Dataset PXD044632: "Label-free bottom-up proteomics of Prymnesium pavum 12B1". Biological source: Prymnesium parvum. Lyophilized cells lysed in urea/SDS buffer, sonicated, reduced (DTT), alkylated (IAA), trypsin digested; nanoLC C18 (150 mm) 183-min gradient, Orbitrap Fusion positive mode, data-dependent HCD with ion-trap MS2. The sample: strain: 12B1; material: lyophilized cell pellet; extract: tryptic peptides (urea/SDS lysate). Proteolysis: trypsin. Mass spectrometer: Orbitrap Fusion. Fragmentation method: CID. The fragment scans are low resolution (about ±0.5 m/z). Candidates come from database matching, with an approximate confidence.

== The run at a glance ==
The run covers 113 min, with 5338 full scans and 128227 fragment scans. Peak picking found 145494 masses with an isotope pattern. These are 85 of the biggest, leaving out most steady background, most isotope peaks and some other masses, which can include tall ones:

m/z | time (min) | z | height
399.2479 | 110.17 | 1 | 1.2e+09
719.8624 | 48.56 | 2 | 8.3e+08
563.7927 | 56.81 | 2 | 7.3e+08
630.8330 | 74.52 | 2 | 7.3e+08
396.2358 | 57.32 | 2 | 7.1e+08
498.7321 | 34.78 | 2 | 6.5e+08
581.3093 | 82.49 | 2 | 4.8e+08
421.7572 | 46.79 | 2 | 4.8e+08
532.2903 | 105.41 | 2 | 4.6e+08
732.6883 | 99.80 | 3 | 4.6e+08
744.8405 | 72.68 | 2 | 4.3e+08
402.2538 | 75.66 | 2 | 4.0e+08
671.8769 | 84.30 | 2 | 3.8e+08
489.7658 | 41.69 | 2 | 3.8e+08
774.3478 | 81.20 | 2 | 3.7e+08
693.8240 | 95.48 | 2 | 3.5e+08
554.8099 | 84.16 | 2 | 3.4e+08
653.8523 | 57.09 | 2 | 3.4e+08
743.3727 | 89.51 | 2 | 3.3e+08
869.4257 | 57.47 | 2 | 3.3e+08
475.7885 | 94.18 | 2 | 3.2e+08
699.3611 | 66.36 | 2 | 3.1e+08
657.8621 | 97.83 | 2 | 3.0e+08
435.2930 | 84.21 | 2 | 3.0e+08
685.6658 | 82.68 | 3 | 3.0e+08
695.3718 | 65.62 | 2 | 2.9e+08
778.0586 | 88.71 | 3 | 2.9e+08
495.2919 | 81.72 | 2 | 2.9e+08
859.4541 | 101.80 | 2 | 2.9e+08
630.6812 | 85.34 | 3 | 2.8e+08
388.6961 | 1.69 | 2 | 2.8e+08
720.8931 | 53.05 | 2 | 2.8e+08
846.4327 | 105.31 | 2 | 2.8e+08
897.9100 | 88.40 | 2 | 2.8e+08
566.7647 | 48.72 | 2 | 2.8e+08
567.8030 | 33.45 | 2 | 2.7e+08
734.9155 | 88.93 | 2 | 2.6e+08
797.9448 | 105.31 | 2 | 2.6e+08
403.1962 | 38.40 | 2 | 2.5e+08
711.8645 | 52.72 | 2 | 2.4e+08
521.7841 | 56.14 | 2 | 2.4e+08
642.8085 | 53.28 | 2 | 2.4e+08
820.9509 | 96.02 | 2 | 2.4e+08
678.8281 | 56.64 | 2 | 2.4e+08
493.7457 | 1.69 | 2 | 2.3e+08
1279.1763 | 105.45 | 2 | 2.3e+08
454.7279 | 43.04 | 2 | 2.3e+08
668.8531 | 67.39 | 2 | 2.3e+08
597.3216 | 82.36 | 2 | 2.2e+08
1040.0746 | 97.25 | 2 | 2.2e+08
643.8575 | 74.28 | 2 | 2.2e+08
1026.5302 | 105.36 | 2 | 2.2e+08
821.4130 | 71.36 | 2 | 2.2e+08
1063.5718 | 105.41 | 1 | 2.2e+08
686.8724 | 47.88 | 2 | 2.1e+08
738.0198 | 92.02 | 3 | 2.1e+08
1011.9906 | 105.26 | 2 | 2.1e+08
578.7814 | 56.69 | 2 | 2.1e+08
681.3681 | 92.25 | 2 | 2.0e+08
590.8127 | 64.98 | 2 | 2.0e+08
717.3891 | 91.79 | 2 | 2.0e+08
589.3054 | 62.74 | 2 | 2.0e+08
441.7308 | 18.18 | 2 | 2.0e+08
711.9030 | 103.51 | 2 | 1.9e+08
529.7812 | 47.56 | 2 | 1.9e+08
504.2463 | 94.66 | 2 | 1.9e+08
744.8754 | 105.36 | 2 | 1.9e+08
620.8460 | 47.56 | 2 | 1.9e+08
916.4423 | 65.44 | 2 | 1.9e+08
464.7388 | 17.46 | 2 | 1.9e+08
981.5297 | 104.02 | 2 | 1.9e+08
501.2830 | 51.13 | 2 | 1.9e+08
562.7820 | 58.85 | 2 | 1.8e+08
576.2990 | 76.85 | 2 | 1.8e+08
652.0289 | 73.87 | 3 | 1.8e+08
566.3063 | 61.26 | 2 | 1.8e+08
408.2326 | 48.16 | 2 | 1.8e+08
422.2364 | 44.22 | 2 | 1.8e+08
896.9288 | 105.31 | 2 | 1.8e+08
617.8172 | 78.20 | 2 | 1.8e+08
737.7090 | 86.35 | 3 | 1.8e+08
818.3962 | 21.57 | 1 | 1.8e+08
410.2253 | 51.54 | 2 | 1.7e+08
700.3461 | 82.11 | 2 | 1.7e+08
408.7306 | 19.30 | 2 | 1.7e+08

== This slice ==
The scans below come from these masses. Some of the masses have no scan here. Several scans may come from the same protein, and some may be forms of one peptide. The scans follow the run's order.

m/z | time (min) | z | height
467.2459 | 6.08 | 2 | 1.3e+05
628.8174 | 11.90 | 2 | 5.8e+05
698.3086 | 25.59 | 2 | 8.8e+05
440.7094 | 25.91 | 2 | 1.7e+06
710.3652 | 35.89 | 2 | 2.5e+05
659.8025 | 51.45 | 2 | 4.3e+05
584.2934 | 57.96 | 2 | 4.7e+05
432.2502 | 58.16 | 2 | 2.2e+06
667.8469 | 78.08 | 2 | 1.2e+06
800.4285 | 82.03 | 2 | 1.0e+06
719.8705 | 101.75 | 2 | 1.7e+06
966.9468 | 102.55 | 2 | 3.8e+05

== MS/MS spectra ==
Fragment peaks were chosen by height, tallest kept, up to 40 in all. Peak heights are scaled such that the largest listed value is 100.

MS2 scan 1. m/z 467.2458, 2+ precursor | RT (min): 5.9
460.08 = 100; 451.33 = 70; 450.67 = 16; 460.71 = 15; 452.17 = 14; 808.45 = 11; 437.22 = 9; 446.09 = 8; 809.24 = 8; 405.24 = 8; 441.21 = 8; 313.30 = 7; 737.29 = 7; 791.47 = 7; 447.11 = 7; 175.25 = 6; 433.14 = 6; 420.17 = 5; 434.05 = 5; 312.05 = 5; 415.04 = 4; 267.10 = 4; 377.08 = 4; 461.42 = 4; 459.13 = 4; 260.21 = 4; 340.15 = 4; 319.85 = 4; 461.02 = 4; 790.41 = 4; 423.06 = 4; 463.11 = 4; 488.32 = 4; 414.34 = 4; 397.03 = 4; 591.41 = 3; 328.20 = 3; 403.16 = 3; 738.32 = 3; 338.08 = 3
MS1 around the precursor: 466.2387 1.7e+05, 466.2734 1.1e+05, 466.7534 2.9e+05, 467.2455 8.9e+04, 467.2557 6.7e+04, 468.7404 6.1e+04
Peptide matches: unknown

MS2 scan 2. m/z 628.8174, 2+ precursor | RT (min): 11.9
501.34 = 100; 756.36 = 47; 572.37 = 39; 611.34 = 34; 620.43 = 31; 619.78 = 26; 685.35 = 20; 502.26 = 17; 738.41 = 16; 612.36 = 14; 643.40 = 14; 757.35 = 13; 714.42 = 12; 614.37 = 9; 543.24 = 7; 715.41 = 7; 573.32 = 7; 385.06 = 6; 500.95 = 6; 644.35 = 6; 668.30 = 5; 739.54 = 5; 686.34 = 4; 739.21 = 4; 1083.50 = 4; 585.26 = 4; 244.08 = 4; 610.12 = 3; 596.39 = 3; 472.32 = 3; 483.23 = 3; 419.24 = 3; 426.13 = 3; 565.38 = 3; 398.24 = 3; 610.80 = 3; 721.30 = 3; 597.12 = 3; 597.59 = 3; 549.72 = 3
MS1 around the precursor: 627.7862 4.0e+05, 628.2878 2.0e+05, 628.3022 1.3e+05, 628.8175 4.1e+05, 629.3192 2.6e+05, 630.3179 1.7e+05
Peptide matches:
1) GTQQQAAAPTQR (fairly high, 90%)
Fragment ions:
b4-NH3: 398.24
y4-H2O: 483.23
y4: 501.34
y4 13C: 502.26
b5: 543.24
y10²⁺: 549.72
y5: 572.37
y5 13C: 573.32
b6-H2O: 596.39
b6: 614.37
precursor-H2O²⁺: 619.78
y6: 643.40
y6 13C: 644.35
b7-NH3: 668.30
b7: 685.35
b7 13C: 686.34
y7: 714.42
y7 13C: 715.41
b8-H2O: 738.41
b8: 756.36
b8 13C: 757.35

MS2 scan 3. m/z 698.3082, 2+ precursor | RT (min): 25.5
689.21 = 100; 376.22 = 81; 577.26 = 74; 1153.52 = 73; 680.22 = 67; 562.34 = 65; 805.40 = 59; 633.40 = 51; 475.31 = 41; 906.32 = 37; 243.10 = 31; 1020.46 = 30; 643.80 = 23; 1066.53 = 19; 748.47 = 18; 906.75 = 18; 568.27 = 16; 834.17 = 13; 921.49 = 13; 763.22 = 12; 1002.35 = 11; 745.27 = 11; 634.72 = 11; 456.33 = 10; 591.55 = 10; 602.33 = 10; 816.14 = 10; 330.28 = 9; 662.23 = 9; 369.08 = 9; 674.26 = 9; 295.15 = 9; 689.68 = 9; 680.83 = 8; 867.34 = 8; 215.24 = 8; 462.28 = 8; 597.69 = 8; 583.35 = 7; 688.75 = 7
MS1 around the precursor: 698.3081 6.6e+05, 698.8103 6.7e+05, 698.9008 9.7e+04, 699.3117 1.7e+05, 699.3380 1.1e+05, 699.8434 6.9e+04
Peptide matches:
1) LESC(cam)TGDASVSNR (high, 99%)
Fragment ions:
a2: 215.24
b2: 243.10
b3: 330.28
y3: 376.22
a4: 462.28
y4: 475.31
y5: 562.34
y11-H2O²⁺: 568.27
y11²⁺: 577.26
y6: 633.40
precursor-H2O²⁺: 689.21
b7-H2O: 745.27
y7: 748.47
b7: 763.22
y8: 805.40
y9: 906.32
b9: 921.49
b10: 1020.46
y10: 1066.53
y11: 1153.52

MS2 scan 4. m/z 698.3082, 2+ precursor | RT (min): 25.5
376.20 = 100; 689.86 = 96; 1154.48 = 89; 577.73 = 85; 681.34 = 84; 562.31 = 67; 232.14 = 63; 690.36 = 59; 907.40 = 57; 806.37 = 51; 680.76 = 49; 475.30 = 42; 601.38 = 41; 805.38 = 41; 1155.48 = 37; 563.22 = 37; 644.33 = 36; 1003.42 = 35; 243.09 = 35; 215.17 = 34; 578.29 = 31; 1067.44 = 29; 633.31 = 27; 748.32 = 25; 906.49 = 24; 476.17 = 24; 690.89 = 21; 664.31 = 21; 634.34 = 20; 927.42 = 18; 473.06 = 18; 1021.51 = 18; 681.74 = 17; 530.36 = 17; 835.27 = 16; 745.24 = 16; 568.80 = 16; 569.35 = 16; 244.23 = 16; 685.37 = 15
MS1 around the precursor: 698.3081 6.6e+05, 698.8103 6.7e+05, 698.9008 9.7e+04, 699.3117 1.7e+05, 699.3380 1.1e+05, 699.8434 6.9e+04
The same precursor as scan 3 and at about the same time. The peaks in common include that scan's y3, y4, y5, y6, y7, y8, y9 and y11²⁺.
Peptide matches:
1) LESC(cam)TGDASVSNR (high, 99%)
Fragment ions:
a2: 215.17
b2: 243.09
y3: 376.20
y4: 475.30
y5: 562.31
y11²⁺: 577.73
y6: 633.31
b7-H2O: 745.24
y7: 748.32
y8: 805.38
y9: 906.49

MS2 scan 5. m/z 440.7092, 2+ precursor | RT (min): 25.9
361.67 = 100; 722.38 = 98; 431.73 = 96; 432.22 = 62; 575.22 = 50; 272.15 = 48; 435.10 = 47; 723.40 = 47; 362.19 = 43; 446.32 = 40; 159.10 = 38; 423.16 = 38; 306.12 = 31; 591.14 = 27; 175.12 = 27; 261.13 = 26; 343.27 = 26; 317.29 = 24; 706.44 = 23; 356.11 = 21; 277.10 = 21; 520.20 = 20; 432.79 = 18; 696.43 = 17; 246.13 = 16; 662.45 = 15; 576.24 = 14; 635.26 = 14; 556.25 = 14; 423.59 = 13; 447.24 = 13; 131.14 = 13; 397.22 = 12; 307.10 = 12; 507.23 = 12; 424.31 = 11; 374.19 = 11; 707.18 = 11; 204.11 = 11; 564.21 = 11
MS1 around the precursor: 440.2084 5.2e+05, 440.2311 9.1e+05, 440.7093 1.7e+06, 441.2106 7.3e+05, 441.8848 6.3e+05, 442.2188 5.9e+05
Peptide matches:
1) SAFEEAAR (high, 99%)
Fragment ions:
a2: 131.14
b2: 159.10
y1: 175.12
y2: 246.13
b3: 306.12
y3: 317.29
y6²⁺: 361.67
y7²⁺: 397.22
precursor-H2O²⁺: 431.73
b4: 435.10
y4: 446.32
y4 13C: 447.24
b5: 564.21
y5: 575.22
y5 13C: 576.24
b6: 635.26
b7: 706.44
y6: 722.38
y6 13C: 723.40

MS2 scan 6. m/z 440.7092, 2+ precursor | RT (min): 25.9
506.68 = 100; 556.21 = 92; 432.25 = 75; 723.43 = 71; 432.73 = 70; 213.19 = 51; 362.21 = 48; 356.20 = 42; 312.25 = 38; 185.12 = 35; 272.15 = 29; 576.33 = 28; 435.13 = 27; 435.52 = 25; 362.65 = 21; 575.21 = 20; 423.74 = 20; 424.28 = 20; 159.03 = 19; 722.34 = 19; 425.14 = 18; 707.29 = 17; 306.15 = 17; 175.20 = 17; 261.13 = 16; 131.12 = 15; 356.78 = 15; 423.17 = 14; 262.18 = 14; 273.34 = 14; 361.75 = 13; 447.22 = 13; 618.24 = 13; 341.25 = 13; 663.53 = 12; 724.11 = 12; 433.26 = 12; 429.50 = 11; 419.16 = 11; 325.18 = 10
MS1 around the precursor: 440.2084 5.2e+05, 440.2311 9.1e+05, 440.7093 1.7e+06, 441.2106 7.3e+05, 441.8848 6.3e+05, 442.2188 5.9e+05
Same precursor as scan 5 and at about the same time. Recurring here: that scan's b2, b3, b4, y1, y5, y6 and y6²⁺.
Peptide matches:
1) SAFEEAAR (fairly high, 90%)
Fragment ions:
a2: 131.12
b2: 159.03
y1: 175.20
b3: 306.15
y6²⁺: 361.75
b4: 435.13
y5: 575.21
y6: 722.34

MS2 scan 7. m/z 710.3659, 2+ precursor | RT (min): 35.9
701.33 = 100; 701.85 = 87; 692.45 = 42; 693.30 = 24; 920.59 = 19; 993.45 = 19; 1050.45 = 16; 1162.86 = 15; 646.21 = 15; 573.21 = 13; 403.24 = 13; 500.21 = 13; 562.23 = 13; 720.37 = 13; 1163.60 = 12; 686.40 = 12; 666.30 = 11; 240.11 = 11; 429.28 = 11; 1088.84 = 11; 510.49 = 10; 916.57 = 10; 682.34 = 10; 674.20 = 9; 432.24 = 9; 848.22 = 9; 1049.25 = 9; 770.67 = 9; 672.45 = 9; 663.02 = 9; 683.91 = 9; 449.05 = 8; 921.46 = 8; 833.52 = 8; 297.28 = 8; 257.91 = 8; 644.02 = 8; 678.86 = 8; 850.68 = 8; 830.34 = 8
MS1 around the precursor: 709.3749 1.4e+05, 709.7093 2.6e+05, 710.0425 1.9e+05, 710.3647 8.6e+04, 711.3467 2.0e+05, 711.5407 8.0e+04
Peptide matches:
1) EKLESLSTEAQGK (high, 99%)
Fragment ions:
b2-H2O: 240.11
y4: 403.24
b4: 500.21
y12²⁺: 646.21
b6-H2O: 682.34
precursor-H2O²⁺: 701.33
y7: 720.37
y8: 833.52
y9: 920.59
y9 13C: 921.46
y11: 1162.86

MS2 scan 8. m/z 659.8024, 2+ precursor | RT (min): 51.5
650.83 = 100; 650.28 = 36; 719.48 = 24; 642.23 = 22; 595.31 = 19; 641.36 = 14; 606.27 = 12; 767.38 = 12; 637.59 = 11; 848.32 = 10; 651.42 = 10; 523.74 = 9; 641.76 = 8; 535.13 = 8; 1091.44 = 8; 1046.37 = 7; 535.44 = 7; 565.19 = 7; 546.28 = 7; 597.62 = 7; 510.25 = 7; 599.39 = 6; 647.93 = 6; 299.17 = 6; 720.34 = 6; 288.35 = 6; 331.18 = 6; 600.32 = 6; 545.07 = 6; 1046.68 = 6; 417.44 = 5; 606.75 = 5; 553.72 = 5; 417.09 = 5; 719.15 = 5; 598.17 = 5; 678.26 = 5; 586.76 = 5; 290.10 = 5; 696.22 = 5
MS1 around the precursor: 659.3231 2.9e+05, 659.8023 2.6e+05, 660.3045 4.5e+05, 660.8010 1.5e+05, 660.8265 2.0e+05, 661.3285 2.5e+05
Peptide matches:
1) QGSPTELANMDR (high, 99%)
Fragment ions:
y2: 290.10
y9²⁺: 523.74
y4: 535.13
y5: 606.27
precursor-H2O²⁺: 650.83
b7-NH3: 696.22
y6: 719.48
y6 13C: 720.34
b8-NH3: 767.38
y7: 848.32
y9: 1046.37

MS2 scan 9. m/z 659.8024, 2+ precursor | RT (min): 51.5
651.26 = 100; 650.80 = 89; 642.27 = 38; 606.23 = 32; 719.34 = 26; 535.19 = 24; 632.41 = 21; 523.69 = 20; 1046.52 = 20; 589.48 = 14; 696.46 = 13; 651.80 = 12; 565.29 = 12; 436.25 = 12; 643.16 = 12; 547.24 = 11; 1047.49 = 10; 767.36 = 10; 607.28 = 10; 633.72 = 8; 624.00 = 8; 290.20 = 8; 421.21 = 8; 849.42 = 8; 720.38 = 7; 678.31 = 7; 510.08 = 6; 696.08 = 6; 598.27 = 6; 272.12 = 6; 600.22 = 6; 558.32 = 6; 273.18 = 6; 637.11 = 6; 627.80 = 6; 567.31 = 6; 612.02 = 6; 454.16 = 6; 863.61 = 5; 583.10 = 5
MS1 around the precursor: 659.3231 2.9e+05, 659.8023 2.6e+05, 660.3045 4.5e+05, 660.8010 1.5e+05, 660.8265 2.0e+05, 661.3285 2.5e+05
The same precursor as scan 8 and at about the same time. The peaks in common include scan 8's y2, y4, y5, y6, y9 and y9²⁺.
Peptide matches:
1) QGSPTELANMDR (high, 99%)
Fragment ions:
y2-H2O: 272.12
y2: 290.20
y3: 421.21
b5-NH3: 454.16
y9²⁺: 523.69
y4: 535.19
y10-H2O²⁺: 558.32
y10²⁺: 567.31
b6: 600.22
y5: 606.23
y5 13C: 607.28
precursor-H2O²⁺: 651.26
y6: 719.34
y6 13C: 720.38
b8-NH3: 767.36
y9: 1046.52
y9 13C: 1047.49

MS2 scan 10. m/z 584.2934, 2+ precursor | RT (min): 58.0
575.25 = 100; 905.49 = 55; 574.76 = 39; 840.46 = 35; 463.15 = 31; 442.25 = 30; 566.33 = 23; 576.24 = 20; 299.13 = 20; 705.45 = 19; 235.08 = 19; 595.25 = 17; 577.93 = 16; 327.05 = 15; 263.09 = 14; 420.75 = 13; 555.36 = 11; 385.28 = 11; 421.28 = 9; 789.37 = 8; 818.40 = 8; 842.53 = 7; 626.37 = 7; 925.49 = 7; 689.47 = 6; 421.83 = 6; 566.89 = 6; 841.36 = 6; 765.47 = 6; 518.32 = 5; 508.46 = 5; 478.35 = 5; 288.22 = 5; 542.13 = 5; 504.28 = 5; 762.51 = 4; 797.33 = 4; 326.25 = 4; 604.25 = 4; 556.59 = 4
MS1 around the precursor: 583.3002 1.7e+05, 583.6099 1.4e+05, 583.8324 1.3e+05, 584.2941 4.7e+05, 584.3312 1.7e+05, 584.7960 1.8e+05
Peptide matches:
1) VYSELLGSDGK (high, 99%)
Fragment ions:
a2: 235.08
b2: 263.09
y5: 463.15
precursor-H2O²⁺: 575.25
y6: 576.24
y7: 689.47
b6: 705.45
b7: 762.51
y8: 818.40
y9: 905.49

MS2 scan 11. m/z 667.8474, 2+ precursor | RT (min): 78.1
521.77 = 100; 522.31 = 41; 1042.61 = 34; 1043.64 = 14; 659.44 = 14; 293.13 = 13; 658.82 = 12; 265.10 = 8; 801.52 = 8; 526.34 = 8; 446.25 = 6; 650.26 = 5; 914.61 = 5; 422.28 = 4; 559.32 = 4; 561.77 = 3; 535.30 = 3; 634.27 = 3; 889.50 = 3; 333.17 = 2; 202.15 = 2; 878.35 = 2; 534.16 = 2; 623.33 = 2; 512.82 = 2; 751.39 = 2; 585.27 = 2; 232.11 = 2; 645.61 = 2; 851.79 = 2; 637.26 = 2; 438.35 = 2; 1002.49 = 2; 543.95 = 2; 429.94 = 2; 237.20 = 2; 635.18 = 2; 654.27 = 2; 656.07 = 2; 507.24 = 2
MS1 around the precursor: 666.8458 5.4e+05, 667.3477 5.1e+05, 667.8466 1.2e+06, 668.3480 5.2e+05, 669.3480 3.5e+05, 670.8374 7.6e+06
Peptide matches:
1) YEPGSEILLTGR (high, 99%)
Fragment ions:
y2: 232.11
a2: 265.10
b2: 293.13
y3: 333.17
y4: 446.25
y10-H2O²⁺: 512.82
y10²⁺: 521.77
b5: 534.16
y5: 559.32
precursor-H2O²⁺: 658.82
y7: 801.52
b8: 889.50
b9: 1002.49
y10: 1042.61
y10 13C: 1043.64

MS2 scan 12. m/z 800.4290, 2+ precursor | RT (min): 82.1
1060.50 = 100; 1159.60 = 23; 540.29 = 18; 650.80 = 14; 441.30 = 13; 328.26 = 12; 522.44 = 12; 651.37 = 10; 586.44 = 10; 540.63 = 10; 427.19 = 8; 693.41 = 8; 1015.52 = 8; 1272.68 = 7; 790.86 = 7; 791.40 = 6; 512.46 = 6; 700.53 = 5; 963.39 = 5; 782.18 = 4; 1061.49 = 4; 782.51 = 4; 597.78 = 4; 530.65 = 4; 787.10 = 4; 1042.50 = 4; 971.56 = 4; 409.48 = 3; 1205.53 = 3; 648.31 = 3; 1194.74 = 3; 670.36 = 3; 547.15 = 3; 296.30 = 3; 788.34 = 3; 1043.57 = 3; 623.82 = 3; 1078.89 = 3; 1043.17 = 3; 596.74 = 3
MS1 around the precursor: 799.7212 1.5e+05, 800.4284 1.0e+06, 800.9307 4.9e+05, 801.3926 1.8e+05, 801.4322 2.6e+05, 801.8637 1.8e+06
Peptide matches:
1) TLIIVPSEVQESER (fairly high, 90%)
Fragment ions:
b3: 328.26
b4: 441.30
a5: 512.46
b5-H2O: 522.44
b5: 540.29
y5: 648.31
y12²⁺: 693.41
precursor-H2O²⁺: 791.40
y8: 963.39
y9-H2O: 1042.50
y9: 1060.50
y9 13C: 1061.49
y10: 1159.60
y11: 1272.68

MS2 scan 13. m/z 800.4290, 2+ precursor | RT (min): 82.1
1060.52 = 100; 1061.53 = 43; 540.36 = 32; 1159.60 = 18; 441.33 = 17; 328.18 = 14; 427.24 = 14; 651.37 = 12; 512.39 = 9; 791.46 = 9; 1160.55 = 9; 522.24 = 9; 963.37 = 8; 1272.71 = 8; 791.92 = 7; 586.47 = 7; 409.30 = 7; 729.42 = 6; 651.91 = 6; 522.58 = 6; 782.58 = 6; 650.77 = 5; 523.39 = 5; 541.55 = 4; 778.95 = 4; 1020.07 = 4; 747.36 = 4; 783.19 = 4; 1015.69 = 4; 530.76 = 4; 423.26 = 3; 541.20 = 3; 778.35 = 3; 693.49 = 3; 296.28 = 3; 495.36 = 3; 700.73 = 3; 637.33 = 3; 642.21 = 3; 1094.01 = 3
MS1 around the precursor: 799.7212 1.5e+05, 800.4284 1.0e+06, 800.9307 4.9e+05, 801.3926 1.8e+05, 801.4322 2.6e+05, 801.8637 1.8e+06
Same precursor as scan 12 and at about the same time. Recurring here: that scan's b3, b4, b5, y8, y9, y10, y11 and y12²⁺.
Peptide matches:
1) TLIIVPSEVQESER (fairly high, 90%)
Fragment ions:
b3: 328.18
b4-H2O: 423.26
b4: 441.33
a5: 512.39
y9²⁺: 530.76
b5: 540.36
b5 13C: 541.20
y12²⁺: 693.49
y6-H2O: 729.42
y6: 747.36
precursor-H2O²⁺: 791.46
y8: 963.37
y9: 1060.52
y9 13C: 1061.53
y10: 1159.60
y10 13C: 1160.55
y11: 1272.71

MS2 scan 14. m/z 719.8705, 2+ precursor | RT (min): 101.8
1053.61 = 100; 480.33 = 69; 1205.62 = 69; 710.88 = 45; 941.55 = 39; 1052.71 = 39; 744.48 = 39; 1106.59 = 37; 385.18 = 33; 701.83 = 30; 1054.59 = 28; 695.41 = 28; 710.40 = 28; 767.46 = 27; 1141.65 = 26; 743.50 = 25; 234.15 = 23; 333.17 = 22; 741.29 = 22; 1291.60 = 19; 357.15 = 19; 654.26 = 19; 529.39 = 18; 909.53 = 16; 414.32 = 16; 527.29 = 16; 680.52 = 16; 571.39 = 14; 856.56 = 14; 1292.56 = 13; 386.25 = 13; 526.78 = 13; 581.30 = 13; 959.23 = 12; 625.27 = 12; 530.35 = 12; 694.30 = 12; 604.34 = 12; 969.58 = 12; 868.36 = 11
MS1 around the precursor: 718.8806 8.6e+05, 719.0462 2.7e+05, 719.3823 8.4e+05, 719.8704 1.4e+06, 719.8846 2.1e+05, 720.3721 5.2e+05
Peptide matches:
1) (ac)-AALGDTTSSLFVSK (high, 99%)
Fragment ions:
y2: 234.15
y3: 333.17
y4: 480.33
b6: 571.39
b7-H2O: 654.26
y6: 680.52
precursor-H2O²⁺: 710.88
b8-H2O: 741.29
y7: 767.46
y8: 868.36
b10-H2O: 941.55
y9: 969.58
b11: 1106.59
y11: 1141.65
b12: 1205.62

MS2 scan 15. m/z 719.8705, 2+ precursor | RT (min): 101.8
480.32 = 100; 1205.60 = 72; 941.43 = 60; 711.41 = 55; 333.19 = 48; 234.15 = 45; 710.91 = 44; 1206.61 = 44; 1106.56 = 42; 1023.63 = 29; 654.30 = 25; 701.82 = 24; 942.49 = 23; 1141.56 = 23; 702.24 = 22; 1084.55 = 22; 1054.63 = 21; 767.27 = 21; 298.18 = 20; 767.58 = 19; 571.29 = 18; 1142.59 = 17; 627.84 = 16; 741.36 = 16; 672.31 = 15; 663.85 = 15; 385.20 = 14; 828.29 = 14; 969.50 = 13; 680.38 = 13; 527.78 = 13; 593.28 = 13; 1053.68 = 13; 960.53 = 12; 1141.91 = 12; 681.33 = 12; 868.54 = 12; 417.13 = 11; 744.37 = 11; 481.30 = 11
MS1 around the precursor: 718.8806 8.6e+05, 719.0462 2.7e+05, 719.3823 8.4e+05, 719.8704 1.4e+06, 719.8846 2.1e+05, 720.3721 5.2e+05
Same precursor as scan 14 and at about the same time. The peaks in common include scan 14's y2, y3, y4, y6, y7, y8, y9 and y11.
Peptide matches:
1) (ac)-AALGDTTSSLFVSK (high, 99%)
Fragment ions:
y2: 234.15
b3: 298.18
y3: 333.19
y4: 480.32
y4 13C: 481.30
b6: 571.29
y5: 593.28
y12²⁺: 627.84
b7-H2O: 654.30
b7: 672.31
y6: 680.38
precursor-H2O²⁺: 710.91
b8-H2O: 741.36
y7: 767.58
b9-H2O: 828.29
y8: 868.54
b10-H2O: 941.43
b10-H2O 13C: 942.49
y9: 969.50
y10: 1084.55
b11: 1106.56
y11: 1141.56
b12: 1205.60
b12 13C: 1206.61

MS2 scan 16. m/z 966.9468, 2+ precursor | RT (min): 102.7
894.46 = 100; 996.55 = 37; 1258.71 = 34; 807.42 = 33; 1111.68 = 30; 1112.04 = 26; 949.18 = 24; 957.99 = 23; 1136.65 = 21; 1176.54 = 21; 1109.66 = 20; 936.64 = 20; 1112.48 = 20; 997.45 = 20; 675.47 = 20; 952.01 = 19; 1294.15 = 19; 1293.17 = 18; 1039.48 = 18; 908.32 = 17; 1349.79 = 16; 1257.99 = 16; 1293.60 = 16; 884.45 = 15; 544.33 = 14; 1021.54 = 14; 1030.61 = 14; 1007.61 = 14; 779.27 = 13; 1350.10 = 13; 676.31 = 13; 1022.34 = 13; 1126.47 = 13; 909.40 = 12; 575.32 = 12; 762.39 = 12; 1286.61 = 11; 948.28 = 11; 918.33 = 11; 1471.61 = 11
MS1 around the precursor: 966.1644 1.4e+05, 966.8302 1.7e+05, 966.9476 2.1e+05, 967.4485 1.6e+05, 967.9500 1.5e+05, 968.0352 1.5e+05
Peptide matches:
1) ENFATYAEISPSDFVSR (fairly high, 90%)
Fragment ions:
b7-H2O: 779.27
y7: 807.42
y8: 894.46
b8-H2O: 908.32
precursor-H2O²⁺: 957.99
y9: 1007.61
b9-H2O: 1021.54
b9: 1039.48
b10: 1126.47
y10: 1136.65
b12-NH3: 1293.60
y13: 1471.61

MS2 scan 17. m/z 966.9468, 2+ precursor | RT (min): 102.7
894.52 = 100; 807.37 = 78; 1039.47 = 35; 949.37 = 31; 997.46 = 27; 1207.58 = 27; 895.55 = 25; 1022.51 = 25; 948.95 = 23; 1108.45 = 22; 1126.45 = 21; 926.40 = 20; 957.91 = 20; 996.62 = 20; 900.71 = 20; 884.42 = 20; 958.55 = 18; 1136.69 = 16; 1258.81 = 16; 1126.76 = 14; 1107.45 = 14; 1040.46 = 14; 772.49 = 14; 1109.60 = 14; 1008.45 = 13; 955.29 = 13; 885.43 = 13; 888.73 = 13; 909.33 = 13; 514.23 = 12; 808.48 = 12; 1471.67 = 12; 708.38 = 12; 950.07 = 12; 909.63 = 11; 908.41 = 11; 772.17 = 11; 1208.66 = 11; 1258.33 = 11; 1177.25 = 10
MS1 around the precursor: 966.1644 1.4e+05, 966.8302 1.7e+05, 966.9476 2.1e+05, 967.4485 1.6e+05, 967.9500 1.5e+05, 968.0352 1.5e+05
The same precursor as scan 16 and at about the same time. Shared peaks include scan 16's b9, b10, y7, y8, y10 and y13.
Peptide matches:
1) ENFATYAEISPSDFVSR (fairly high, 90%)
Fragment ions:
b6-H2O: 708.38
y7: 807.37
y7 13C: 808.48
y8: 894.52
y8 13C: 895.55
b8-H2O: 908.41
b8-NH3: 909.33
b8: 926.40
precursor-H2O²⁺: 957.91
b9-NH3: 1022.51
b9: 1039.47
b9 13C: 1040.46
b10-H2O: 1108.45
b10-H2O 13C: 1109.60
b10: 1126.45
y10: 1136.69
y11: 1207.58
y11 13C: 1208.66
y13: 1471.67

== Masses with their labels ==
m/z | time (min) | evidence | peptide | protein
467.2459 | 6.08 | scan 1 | unknown | -
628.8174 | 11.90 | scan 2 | GTQQQAAAPTQR | Uncharacterized protein (A0AB34JVZ4)
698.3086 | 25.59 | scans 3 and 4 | LESC(cam)TGDASVSNR | Activator of Hsp90 ATPase AHSA1-like N-terminal domain-containing protein (A0AB34J5Y1)
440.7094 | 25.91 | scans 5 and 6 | SAFEEAAR | Activator of Hsp90 ATPase AHSA1-like N-terminal domain-containing protein (A0AB34J5Y1)
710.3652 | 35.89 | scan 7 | EKLESLSTEAQGK | CASTOR/POLLUX/SYM8 ion channel conserved domain-containing protein (A0AB34J2Q7)
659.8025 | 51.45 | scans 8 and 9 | QGSPTELANMDR | CASTOR/POLLUX/SYM8 ion channel conserved domain-containing protein (A0AB34J2Q7)
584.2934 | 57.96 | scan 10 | VYSELLGSDGK | CASTOR/POLLUX/SYM8 ion channel conserved domain-containing protein (A0AB34J2Q7)
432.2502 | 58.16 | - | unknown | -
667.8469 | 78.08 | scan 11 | YEPGSEILLTGR | Uncharacterized protein (A0AB34J587)
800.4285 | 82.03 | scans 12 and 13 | TLIIVPSEVQESER | CASTOR/POLLUX/SYM8 ion channel conserved domain-containing protein (A0AB34J2Q7)
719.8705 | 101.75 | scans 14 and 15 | (ac)-AALGDTTSSLFVSK | Activator of Hsp90 ATPase AHSA1-like N-terminal domain-containing protein (A0AB34J5Y1)
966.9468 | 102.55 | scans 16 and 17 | ENFATYAEISPSDFVSR | CASTOR/POLLUX/SYM8 ion channel conserved domain-containing protein (A0AB34J2Q7)

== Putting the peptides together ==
- Scans 3, 4, 5, 6, 14 and 15: 3 peptides of Activator of Hsp90 ATPase AHSA1-like N-terminal domain-containing protein (AB1Y20_004962, A0AB34J5Y1). These scans cover residues 2-23 and 102-114 of its 205 residues.
- Scans 7, 8, 9, 10, 12, 13, 16 and 17: 5 peptides of CASTOR/POLLUX/SYM8 ion channel conserved domain-containing protein (AB1Y20_005779, A0AB34J2Q7). These scans cover residues 245-256, 264-277, 323-339, 452-464 and 630-640 of its 709 residues.